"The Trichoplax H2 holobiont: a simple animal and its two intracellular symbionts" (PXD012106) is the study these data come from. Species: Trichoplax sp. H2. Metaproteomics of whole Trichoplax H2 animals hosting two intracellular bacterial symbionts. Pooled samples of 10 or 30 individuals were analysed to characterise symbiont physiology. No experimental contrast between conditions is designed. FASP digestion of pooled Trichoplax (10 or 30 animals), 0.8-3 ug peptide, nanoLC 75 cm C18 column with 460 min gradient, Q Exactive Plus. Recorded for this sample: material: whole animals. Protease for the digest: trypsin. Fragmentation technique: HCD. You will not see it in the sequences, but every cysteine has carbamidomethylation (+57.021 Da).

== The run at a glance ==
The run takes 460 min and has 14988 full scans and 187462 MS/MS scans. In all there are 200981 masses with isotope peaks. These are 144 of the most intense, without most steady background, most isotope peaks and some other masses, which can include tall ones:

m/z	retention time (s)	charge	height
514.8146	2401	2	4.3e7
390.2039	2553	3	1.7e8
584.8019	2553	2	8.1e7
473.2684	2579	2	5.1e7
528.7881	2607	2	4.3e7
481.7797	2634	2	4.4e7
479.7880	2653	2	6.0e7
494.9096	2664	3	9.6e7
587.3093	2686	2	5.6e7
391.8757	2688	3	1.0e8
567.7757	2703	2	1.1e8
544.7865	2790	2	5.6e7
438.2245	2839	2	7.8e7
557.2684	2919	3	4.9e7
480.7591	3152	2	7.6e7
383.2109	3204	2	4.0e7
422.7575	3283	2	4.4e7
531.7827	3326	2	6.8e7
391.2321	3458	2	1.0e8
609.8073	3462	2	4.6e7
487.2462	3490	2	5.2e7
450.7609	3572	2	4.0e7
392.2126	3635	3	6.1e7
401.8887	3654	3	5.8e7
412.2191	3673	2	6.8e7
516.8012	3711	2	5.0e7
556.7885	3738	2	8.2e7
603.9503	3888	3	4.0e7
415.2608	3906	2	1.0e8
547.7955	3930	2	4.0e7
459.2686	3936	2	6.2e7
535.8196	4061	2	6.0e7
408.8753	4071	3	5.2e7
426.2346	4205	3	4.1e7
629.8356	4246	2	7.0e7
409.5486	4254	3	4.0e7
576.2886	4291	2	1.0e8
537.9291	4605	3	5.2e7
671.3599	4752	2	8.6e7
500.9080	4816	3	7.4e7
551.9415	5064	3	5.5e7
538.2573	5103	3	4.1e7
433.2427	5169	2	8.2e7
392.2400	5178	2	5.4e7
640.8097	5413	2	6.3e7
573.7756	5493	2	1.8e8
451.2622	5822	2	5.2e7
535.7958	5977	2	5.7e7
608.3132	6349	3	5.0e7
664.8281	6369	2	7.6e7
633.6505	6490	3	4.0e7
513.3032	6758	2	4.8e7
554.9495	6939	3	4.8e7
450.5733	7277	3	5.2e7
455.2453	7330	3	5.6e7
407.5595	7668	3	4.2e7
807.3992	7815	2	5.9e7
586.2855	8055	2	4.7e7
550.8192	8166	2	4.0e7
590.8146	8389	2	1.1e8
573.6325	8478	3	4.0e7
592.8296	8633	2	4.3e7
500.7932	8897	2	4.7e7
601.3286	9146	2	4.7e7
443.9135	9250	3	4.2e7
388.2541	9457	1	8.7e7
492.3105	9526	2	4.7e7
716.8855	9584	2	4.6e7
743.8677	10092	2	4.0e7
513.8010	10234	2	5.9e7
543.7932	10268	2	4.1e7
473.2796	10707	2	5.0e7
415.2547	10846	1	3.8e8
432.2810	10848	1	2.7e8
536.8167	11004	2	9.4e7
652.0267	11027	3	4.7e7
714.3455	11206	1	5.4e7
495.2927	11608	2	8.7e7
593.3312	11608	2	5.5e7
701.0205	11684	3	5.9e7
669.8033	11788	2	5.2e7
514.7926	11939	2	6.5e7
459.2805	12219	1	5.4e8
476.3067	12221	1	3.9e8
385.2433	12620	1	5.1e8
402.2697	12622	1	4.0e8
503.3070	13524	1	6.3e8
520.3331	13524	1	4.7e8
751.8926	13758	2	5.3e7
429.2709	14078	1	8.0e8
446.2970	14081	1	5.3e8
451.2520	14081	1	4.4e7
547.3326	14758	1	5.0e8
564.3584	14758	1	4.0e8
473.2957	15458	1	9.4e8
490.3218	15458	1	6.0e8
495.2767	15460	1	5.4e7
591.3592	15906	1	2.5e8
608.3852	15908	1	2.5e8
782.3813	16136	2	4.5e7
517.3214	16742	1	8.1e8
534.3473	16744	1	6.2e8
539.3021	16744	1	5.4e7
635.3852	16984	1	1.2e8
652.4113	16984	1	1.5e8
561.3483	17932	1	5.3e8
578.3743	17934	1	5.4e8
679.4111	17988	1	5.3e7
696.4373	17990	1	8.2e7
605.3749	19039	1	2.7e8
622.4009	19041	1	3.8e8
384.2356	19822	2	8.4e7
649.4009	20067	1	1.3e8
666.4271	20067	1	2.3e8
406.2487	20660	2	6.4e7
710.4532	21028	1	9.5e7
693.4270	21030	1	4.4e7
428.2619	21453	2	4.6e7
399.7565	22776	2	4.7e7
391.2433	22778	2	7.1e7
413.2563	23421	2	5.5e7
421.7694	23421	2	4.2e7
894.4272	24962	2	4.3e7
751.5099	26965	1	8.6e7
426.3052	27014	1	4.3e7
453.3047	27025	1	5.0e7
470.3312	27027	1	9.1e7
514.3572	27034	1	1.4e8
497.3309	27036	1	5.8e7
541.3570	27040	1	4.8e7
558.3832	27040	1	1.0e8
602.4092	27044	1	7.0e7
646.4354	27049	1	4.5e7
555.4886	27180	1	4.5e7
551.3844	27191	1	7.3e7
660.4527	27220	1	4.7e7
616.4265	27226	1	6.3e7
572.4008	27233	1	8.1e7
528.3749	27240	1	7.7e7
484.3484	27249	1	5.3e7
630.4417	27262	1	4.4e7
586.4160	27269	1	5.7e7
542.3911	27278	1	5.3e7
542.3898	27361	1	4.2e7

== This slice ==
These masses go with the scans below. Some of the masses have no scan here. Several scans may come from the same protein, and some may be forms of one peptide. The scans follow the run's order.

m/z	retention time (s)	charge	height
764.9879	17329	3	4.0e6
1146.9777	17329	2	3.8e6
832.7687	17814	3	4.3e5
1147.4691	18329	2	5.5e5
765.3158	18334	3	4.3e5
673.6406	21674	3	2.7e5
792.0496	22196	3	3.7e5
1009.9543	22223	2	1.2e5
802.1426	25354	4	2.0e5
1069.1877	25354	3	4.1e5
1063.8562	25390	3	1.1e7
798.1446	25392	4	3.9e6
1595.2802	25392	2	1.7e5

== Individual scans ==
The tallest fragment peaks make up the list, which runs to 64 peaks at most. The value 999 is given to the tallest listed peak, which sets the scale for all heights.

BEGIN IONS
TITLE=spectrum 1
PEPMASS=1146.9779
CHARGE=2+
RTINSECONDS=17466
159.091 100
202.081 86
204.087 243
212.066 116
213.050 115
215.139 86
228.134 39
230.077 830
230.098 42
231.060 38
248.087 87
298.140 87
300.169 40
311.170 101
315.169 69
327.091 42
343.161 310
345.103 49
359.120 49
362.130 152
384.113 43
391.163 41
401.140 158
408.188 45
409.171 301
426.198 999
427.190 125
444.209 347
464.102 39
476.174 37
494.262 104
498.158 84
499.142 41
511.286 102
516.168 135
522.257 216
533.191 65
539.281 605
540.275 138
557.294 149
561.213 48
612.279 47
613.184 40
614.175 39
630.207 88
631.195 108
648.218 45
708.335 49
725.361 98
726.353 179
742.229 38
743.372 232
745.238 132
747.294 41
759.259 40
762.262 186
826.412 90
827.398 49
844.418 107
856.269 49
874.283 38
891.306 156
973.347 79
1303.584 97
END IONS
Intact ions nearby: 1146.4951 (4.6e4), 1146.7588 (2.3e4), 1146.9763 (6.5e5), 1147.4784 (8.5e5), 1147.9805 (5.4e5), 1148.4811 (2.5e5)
Top hit: DNLTLWTTDNEVENDGNNDN
Probability correct: 0.99
Could also be: nothing close
From: 14-3-3 domain-containing protein (TRIADDRAFT_63361, B3S468, Trichoplax adhaerens)
Peaks accounted for:
- b4-18, 426.198
- b2, 230.077
- b5-18, 539.281
- b4, 444.209
- b3, 343.161
- b6, 743.372
- y7, 762.262
- NDGN internal, 401.140
- y8, 891.306
- y3, 362.130
- b5, 557.294
- y5-17, 516.168
- y7-17, 745.238
- b2-18, 212.066
- b2-17, 213.050
- y6-17, 631.195
- b7, 844.418
- W immonium, 159.091
- b6-18, 725.361
- b11, 1303.584
- b7-18, 826.412
- y6-18, 630.207
- y2, 248.087
- a2, 202.081
- LT internal, 215.139
- y9-17, 973.347
- a3, 315.169
- y5, 533.191
- DNE internal, 359.120
- b7-17, 827.398
- y3-17, 345.103
- y6, 648.218
- LW internal, 300.169
- NL internal, 228.134
- y2-17, 231.060
- y8-17, 874.283
- y4, 476.174

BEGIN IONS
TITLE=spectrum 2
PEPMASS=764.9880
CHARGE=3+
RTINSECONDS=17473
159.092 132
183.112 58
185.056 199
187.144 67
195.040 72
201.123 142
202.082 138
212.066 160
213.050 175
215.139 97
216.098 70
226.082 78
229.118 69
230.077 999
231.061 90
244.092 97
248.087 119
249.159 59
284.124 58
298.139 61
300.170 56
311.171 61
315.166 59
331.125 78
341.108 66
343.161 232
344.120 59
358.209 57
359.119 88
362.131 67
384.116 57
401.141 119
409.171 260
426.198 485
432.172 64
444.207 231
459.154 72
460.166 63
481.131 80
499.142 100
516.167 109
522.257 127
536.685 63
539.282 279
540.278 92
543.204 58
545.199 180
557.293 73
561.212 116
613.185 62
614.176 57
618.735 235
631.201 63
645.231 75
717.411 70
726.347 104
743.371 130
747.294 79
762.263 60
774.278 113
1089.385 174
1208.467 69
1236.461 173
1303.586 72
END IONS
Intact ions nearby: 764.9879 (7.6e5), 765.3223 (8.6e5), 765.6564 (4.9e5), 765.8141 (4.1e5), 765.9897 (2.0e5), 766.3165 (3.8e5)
Same neutral mass as scan 1, at another charge and at about the same time. The peaks in common include scan 1's b3, b4, b5, b6, b11, y2, y3 and y7.
Top hit: DNLTLWTTDNEVENDGNNDN
Probability correct: 0.90
Could also be: nothing close
From: 14-3-3 domain-containing protein (TRIADDRAFT_63361, B3S468, Trichoplax adhaerens)
Peaks accounted for:
- b2, 230.077
- b4-18, 426.198
- b5-18, 539.282
- b3, 343.161
- b4, 444.207
- b2-17, 213.050
- b2-18, 212.066
- EV-28 internal, 201.123
- a2, 202.082
- W immonium, 159.092
- b6, 743.371
- NDGN internal, 401.141
- y2, 248.087
- y5-17, 516.167
- b6-17, 726.347
- LT internal, 215.139
- NE internal, 244.092
- y2-17, 231.061
- DNE internal, 359.119
- TDN internal, 331.125
- NE-18 internal, 226.082
- b5, 557.293
- b11, 1303.586
- NE-28 internal, 216.098
- EV internal, 229.118
- LT-28 internal, 187.144
- y3, 362.131
- DNE-18 internal, 341.108
- TTDN internal, 432.172
- TDNE internal, 460.166
- y6-17, 631.201
- y7, 762.263
- y3-18, 344.120
- a3, 315.166
- LW internal, 300.170

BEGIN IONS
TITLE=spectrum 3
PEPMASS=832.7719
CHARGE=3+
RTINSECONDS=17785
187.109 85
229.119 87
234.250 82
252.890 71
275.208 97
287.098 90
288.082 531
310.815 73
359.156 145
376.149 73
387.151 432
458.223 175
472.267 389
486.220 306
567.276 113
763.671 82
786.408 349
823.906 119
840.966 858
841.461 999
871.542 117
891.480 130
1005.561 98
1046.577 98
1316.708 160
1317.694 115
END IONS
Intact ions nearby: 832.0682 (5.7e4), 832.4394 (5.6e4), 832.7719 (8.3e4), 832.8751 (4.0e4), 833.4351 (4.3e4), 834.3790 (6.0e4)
Top hit: no reliable match

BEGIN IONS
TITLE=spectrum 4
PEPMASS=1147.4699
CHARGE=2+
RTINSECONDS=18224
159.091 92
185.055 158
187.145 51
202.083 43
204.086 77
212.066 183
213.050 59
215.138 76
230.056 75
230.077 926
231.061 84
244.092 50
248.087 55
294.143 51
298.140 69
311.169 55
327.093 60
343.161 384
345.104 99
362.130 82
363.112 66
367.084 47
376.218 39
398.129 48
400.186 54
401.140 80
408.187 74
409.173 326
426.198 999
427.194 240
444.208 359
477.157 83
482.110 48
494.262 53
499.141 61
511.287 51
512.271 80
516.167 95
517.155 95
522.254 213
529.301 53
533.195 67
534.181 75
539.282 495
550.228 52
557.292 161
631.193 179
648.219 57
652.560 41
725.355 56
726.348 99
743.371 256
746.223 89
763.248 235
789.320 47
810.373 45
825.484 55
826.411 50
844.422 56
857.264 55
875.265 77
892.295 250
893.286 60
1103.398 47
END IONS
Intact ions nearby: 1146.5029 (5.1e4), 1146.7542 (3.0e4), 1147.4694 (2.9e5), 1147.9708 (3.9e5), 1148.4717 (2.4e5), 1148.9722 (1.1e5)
Compared with scan 2, the neutral mass is about 0.98 Da heavier. Recurring here: that scan's b2, b3, b4, b5, b6, y2 and y3. Moved by the same mass: that scan's y7 to 763.248.
Top hit: DNLTLWTTDNEVENDGN[Deamidated]NDN
Probability correct: 0.55
Could also be: DNLTLWTTDNEVENDGNN[Deamidated]DN (prob. 0.25); DNLTLWTTDNEVEN[Deamidated]DGNNDN (prob. 0.15)
From: 14-3-3 domain-containing protein (TRIADDRAFT_63361, B3S468, Trichoplax adhaerens)
Peaks accounted for, taking the likeliest candidate:
- b4-18, 426.198
- b2, 230.077
- b5-18, 539.282
- b3, 343.161
- b4, 444.208
- b6, 743.371
- y8, 892.295
- y7, 763.248
- b2-18, 212.066
- y6-18, 631.193
- b5, 557.292
- b6-17, 726.348
- y3-17, 345.104
- y5-17, 517.155
- y5-18, 516.167
- W immonium, 159.091
- y7-17, 746.223
- y2-17, 231.061
- y4, 477.157
- y3, 362.130
- y8-17, 875.265
- LT internal, 215.138
- y5, 534.181
- b2-17, 213.050
- b6-18, 725.355
- b7, 844.422
- y2, 248.087
- LT-28 internal, 187.145
- NE internal, 244.092
- b7-18, 826.411
- a2, 202.083

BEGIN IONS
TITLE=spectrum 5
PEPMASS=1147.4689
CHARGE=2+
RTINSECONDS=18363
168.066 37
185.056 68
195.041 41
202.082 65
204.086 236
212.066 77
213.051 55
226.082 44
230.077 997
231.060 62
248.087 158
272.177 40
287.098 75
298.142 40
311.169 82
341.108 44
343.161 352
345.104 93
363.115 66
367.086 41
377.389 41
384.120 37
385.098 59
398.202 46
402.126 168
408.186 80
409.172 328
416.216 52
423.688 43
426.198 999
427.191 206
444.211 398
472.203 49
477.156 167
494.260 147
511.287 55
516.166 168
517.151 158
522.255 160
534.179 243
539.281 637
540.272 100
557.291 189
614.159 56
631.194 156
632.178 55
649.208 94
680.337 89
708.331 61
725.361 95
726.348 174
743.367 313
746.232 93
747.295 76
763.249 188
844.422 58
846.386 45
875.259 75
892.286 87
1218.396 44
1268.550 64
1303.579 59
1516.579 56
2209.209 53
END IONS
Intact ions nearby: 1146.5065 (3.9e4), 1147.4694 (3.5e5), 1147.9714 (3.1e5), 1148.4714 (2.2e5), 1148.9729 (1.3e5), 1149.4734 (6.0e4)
Relative to scan 2, the neutral mass is about 0.98 Da heavier. The peaks in common include that scan's b2, b3, b4, b5, b6, b11 and y2. Moved by the same mass: that scan's y3 to 363.115, y7 to 763.249.
Top hit: DNLTLWTTDNEVENDGNN[Deamidated]DN
Probability correct: 0.90
Could also be: DNLTLWTTDNEVENDGN[Deamidated]NDN (prob. 0.05)
From: 14-3-3 domain-containing protein (TRIADDRAFT_63361, B3S468, Trichoplax adhaerens)
Peaks accounted for, taking the likeliest candidate:
- b4-18, 426.198
- b2, 230.077
- b5-18, 539.281
- b4, 444.211
- b3, 343.161
- b6, 743.367
- y5, 534.179
- b5, 557.291
- y7, 763.249
- b6-17, 726.348
- y5-18, 516.166
- DGNN[Deamidated] internal, 402.126
- y4, 477.156
- y2, 248.087
- y5-17, 517.151
- y6-18, 631.194
- b5-17, 540.272
- b6-18, 725.361
- y6, 649.208
- y7-17, 746.232
- y3-18, 345.104
- y8, 892.286
- b2-18, 212.066
- y8-17, 875.259
- NDG internal, 287.098
- y3, 363.115
- a2, 202.082
- y2-17, 231.060
- b11, 1303.579
- b7, 844.422
- b2-17, 213.051
- y6-17, 632.178
- a4, 416.216
- NEVE internal, 472.203

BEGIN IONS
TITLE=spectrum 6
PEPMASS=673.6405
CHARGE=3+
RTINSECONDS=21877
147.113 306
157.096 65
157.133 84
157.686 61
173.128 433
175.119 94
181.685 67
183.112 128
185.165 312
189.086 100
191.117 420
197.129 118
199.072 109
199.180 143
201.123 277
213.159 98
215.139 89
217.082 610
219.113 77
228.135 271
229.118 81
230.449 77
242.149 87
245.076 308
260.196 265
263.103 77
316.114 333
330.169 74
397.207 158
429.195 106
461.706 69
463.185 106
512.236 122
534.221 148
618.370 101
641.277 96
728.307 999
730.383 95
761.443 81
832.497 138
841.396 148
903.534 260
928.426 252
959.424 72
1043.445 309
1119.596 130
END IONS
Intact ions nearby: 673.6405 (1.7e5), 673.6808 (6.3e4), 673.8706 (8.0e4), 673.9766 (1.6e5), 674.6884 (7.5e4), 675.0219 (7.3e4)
Top hit: AFDEAISELDSLSEDSYK
Probability correct: 0.99
Could also be: nothing close
From: 14-3-3 domain-containing protein (TRIADDRAFT_63361, B3S468, Trichoplax adhaerens)
Peaks accounted for:
- y6, 728.307
- a2, 191.117
- DEA internal, 316.114
- y9, 1043.445
- y1, 147.113
- y8, 928.426
- y3, 397.207
- y7, 841.396
- b5, 534.221
- y4, 512.236
- b4, 463.185
- DEAI internal, 429.195
- y5, 641.277
- b2, 219.113

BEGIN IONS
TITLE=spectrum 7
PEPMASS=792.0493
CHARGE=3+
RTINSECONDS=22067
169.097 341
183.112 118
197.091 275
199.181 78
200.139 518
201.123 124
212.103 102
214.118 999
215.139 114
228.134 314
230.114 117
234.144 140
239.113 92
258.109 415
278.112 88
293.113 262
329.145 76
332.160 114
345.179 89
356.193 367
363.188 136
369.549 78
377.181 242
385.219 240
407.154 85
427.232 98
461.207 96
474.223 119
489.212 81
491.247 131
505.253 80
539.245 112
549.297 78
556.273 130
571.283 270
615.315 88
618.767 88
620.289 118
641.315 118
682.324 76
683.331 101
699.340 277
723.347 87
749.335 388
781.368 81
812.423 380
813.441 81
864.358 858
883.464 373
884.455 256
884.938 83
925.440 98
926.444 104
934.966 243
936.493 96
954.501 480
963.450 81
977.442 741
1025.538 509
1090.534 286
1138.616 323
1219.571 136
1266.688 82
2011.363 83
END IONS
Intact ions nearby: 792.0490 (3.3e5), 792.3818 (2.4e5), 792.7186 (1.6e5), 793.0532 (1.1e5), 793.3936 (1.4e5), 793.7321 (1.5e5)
Top hit: no reliable match

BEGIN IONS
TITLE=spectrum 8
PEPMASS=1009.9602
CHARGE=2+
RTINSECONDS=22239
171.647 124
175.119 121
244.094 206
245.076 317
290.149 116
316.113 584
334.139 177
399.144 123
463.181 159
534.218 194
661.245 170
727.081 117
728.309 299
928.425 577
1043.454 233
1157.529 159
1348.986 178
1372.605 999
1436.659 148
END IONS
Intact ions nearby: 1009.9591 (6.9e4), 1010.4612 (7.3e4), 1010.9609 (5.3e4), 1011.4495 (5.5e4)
The same neutral mass as scan 6, in a different charge state, but 6 min later. Shared peaks include that scan's b4, b5, y6, y8 and y9.
Top hit: AFDEAISELDSLSEDSYK
Probability correct: 0.90
Could also be: nothing close
From: 14-3-3 domain-containing protein (TRIADDRAFT_63361, B3S468, Trichoplax adhaerens)
Peaks accounted for:
- y12, 1372.605
- DEA internal, 316.113
- y8, 928.425
- DE internal, 245.076
- y6, 728.309
- y9, 1043.454
- b5, 534.218
- b3, 334.139
- b4, 463.181

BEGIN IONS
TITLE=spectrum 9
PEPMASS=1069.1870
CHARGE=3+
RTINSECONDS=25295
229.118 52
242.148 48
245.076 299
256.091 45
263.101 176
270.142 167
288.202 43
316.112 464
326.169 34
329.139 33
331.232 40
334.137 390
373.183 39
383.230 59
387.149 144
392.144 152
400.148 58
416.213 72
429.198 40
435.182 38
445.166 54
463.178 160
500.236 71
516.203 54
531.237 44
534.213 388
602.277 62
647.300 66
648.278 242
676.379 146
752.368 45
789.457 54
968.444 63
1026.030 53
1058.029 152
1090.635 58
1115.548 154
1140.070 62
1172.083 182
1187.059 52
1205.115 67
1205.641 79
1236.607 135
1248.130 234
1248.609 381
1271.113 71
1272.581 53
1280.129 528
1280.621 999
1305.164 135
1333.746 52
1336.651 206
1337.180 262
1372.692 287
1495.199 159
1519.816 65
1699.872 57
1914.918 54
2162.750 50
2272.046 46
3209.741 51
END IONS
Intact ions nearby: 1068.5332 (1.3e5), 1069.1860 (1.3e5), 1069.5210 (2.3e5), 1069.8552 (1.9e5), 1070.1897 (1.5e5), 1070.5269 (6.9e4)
Against scan 8, the neutral mass is about 1186.63 Da heavier. Recurring here: that scan's b3, b4 and b5. Moved by the same mass: scan 8's y6 to 1914.918 (y16 here).
Top hit: AFDEAISELDSLSEDSYKDSTLIM[Oxidation]QLLR
Probability correct: 0.99
Could also be: nothing close
From: 14-3-3 domain-containing protein (TRIADDRAFT_63361, B3S468, Trichoplax adhaerens)
Peaks accounted for:
- y22^2 13C, 1280.621
- y22^2, 1280.129
- DEA internal, 316.112
- b3, 334.137
- b5, 534.213
- y22-64^2, 1248.130
- y23^2, 1336.651
- y20^2, 1172.083
- b4, 463.178
- y19^2, 1115.548
- FDE internal, 392.144
- y18^2, 1058.029
- y5, 676.379
- y21^2, 1236.607
- y10, 1205.641
- y22-18^2, 1271.113
- b6, 647.300
- y9, 1090.635
- y16, 1914.918
- y6, 789.457
- b4-18, 445.166
- b5-18, 516.203
- y18-64^2, 1026.030
- y11, 1333.746
- y2, 288.202
- DEAI internal, 429.198
- a4, 435.182

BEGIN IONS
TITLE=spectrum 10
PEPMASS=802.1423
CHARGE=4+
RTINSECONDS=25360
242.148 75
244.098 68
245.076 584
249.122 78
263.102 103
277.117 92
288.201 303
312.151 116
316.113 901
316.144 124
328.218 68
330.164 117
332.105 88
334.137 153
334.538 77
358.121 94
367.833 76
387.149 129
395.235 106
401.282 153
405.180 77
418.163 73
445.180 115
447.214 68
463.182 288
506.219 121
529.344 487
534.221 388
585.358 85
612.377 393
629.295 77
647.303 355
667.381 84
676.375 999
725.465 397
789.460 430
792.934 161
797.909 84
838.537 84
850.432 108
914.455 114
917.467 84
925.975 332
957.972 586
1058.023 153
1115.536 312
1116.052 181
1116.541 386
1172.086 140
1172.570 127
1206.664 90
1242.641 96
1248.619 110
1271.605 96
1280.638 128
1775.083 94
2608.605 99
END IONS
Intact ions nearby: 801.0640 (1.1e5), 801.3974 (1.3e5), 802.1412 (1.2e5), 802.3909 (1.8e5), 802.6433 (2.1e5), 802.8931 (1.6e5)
The same neutral mass as scan 9, in a different charge state. Recurring here: scan 9's b5, b6, y2, y5, y6, y18^2, y19^2 and y20^2.
Top hit: AFDEAISELDSLSEDSYKDSTLIM[Oxidation]QLLR
Probability correct: 0.99
Could also be: nothing close
From: 14-3-3 domain-containing protein (TRIADDRAFT_63361, B3S468, Trichoplax adhaerens)
Peaks accounted for:
- y5, 676.375
- DEA internal, 316.113
- y16^2, 957.972
- DE internal, 245.076
- y4, 529.344
- y6, 789.460
- y6-64, 725.465
- y5-64, 612.377
- b5, 534.221
- b6, 647.303
- y16-64^2, 925.975
- y19^2, 1115.536
- y2, 288.201
- b4, 463.182
- b3, 334.137
- y18^2, 1058.023
- y3, 401.282
- y20^2, 1172.086
- a5, 506.219
- ISE internal, 330.164
- ISE-18 internal, 312.151
- y15^2, 914.455
- y6^2, 395.235
- FD internal, 263.102
- y22-17^2, 1271.605
- SED internal, 332.105
- y11^2, 667.381
- b6-18, 629.295
- QL internal, 242.148
- TLI internal, 328.218

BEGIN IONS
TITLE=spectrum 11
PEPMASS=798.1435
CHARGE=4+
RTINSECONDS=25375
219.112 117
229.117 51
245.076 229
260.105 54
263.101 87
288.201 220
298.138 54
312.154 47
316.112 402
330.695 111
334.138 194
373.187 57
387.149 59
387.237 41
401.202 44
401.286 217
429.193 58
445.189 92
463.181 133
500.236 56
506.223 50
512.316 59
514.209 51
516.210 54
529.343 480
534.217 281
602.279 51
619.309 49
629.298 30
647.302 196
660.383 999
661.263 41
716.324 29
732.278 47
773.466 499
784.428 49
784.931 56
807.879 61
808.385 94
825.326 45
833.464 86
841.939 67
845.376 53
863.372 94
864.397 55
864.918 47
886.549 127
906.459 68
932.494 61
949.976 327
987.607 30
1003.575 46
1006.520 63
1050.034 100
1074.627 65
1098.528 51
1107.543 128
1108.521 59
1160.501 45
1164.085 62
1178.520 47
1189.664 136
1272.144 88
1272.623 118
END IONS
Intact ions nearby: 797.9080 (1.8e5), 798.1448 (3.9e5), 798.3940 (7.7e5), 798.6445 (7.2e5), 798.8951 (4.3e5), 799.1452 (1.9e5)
Relative to scan 9, the neutral mass is about 15.99 Da lighter. The peaks in common include scan 9's b3, b4, b5, b6 and y2. Shifted by that mass, divided by the ion's charge: that scan's y5 to 660.383, y6 to 773.466, y9 to 1074.627, y10 to 1189.664, y18^2 to 1050.034.
Top hit: AFDEAISELDSLSEDSYKDSTLIMQLLR
Probability correct: 0.99
Could also be: nothing close
From: 14-3-3 domain-containing protein (TRIADDRAFT_63361, B3S468, Trichoplax adhaerens)
Peaks accounted for:
- y5, 660.383
- y6, 773.466
- y4, 529.343
- DEA internal, 316.112
- y16^2, 949.976
- b5, 534.217
- DE internal, 245.076
- y2, 288.201
- y3, 401.286
- b6, 647.302
- b3, 334.138
- y10, 1189.664
- b4, 463.181
- y19^2, 1107.543
- y7, 886.549
- b2, 219.112
- y5^2, 330.695
- y18^2, 1050.034
- b8, 863.372
- SELD internal, 445.189
- FD internal, 263.101
- y15^2, 906.459
- y14^2, 841.939
- y9, 1074.627
- y17^2, 1006.520
- y20^2, 1164.085
- y4-17, 512.316
- DEAI internal, 429.193
- IMQ internal, 373.187
- y13^2 13C, 784.931
- b5-18, 516.210
- MQ internal, 260.105
- LD internal, 229.117
- a5, 506.223
- y13^2, 784.428
- a6, 619.309
- b11, 1178.520
- b11-18, 1160.501
- EAIS internal, 401.202
- y6^2, 387.237
- b7-18, 716.324

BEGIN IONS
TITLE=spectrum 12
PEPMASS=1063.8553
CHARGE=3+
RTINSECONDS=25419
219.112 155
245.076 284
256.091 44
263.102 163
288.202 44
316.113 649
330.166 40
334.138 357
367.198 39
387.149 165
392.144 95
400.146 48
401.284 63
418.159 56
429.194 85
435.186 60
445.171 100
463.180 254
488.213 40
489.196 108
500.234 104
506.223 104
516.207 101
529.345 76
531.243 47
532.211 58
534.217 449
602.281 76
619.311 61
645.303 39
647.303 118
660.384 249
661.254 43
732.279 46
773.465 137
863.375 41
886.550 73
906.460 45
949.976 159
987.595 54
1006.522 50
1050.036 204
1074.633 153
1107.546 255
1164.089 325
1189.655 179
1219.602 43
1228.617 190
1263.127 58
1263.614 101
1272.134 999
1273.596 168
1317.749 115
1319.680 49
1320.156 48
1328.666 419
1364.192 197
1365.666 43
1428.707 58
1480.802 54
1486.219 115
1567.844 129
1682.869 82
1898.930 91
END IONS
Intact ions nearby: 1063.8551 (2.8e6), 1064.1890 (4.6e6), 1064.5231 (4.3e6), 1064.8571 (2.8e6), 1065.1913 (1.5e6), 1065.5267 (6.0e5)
The same neutral mass as scan 11, in a different charge state. Recurring here: scan 11's y9, y10, y15^2, y16^2, y17^2, y18^2, y19^2 and y20^2.
Top hit: AFDEAISELDSLSEDSYKDSTLIMQLLR
Probability correct: 0.99
Could also be: nothing close
From: 14-3-3 domain-containing protein (TRIADDRAFT_63361, B3S468, Trichoplax adhaerens)
Peaks accounted for:
- y22^2, 1272.134
- DEA internal, 316.113
- b5, 534.217
- y23^2, 1328.666
- b3, 334.138
- y20^2, 1164.089
- DE internal, 245.076
- y19^2, 1107.546
- b4, 463.180
- y5, 660.384
- y18^2, 1050.036
- y24^2, 1364.192
- y21^2, 1228.617
- y10, 1189.655
- b12-18, 1273.596
- FD internal, 263.102
- y16^2, 949.976
- b2, 219.112
- y9, 1074.633
- y6, 773.465
- y13, 1567.844
- b6, 647.303
- y26^2, 1486.219
- y11, 1317.749
- a5, 506.223
- b5-18, 516.207
- y22-17^2, 1263.614
- b4-18, 445.171
- FDE internal, 392.144
- y16, 1898.930
- DEAI internal, 429.194
- y14, 1682.869
- y4, 529.345
- y7, 886.550
- y3, 401.284
- a4, 435.186
- y22-18^2, 1263.127
- y25^2, 1428.707
- y12, 1480.802
- y8, 987.595
- y17^2, 1006.522
- y23-17^2, 1320.156
- y15^2, 906.460
- y2, 288.202
- y21-18^2, 1219.602
- b8, 863.375
- ISE internal, 330.166

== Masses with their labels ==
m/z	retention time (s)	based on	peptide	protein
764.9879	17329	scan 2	DNLTLWTTDNEVENDGNNDN	14-3-3 domain-containing protein (B3S468)
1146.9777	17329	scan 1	DNLTLWTTDNEVENDGNNDN	14-3-3 domain-containing protein (B3S468)
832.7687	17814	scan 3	unlabelled	-
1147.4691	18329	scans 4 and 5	DNLTLWTTDNEVENDGNN[Deamidated]DN (site uncertain)	14-3-3 domain-containing protein (B3S468)
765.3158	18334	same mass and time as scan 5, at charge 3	DNLTLWTTDNEVENDGNN[Deamidated]DN (site uncertain)	14-3-3 domain-containing protein (B3S468)
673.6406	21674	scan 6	AFDEAISELDSLSEDSYK	14-3-3 domain-containing protein (B3S468)
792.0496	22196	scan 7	unlabelled	-
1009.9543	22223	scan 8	AFDEAISELDSLSEDSYK	14-3-3 domain-containing protein (B3S468)
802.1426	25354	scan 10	AFDEAISELDSLSEDSYKDSTLIM[Oxidation]QLLR	14-3-3 domain-containing protein (B3S468)
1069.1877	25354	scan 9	AFDEAISELDSLSEDSYKDSTLIM[Oxidation]QLLR	14-3-3 domain-containing protein (B3S468)
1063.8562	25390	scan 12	AFDEAISELDSLSEDSYKDSTLIMQLLR	14-3-3 domain-containing protein (B3S468)
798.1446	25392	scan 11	AFDEAISELDSLSEDSYKDSTLIMQLLR	14-3-3 domain-containing protein (B3S468)
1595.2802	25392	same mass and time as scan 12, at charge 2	AFDEAISELDSLSEDSYKDSTLIMQLLR	14-3-3 domain-containing protein (B3S468)

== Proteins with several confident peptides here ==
- Scans 1, 2, 4, 5, 6, 8, 9, 10, 11 and 12: 3 peptides of 14-3-3 domain-containing protein (TRIADDRAFT_63361, B3S468, Trichoplax adhaerens). These scans cover residues 199-246 of its 246 residues.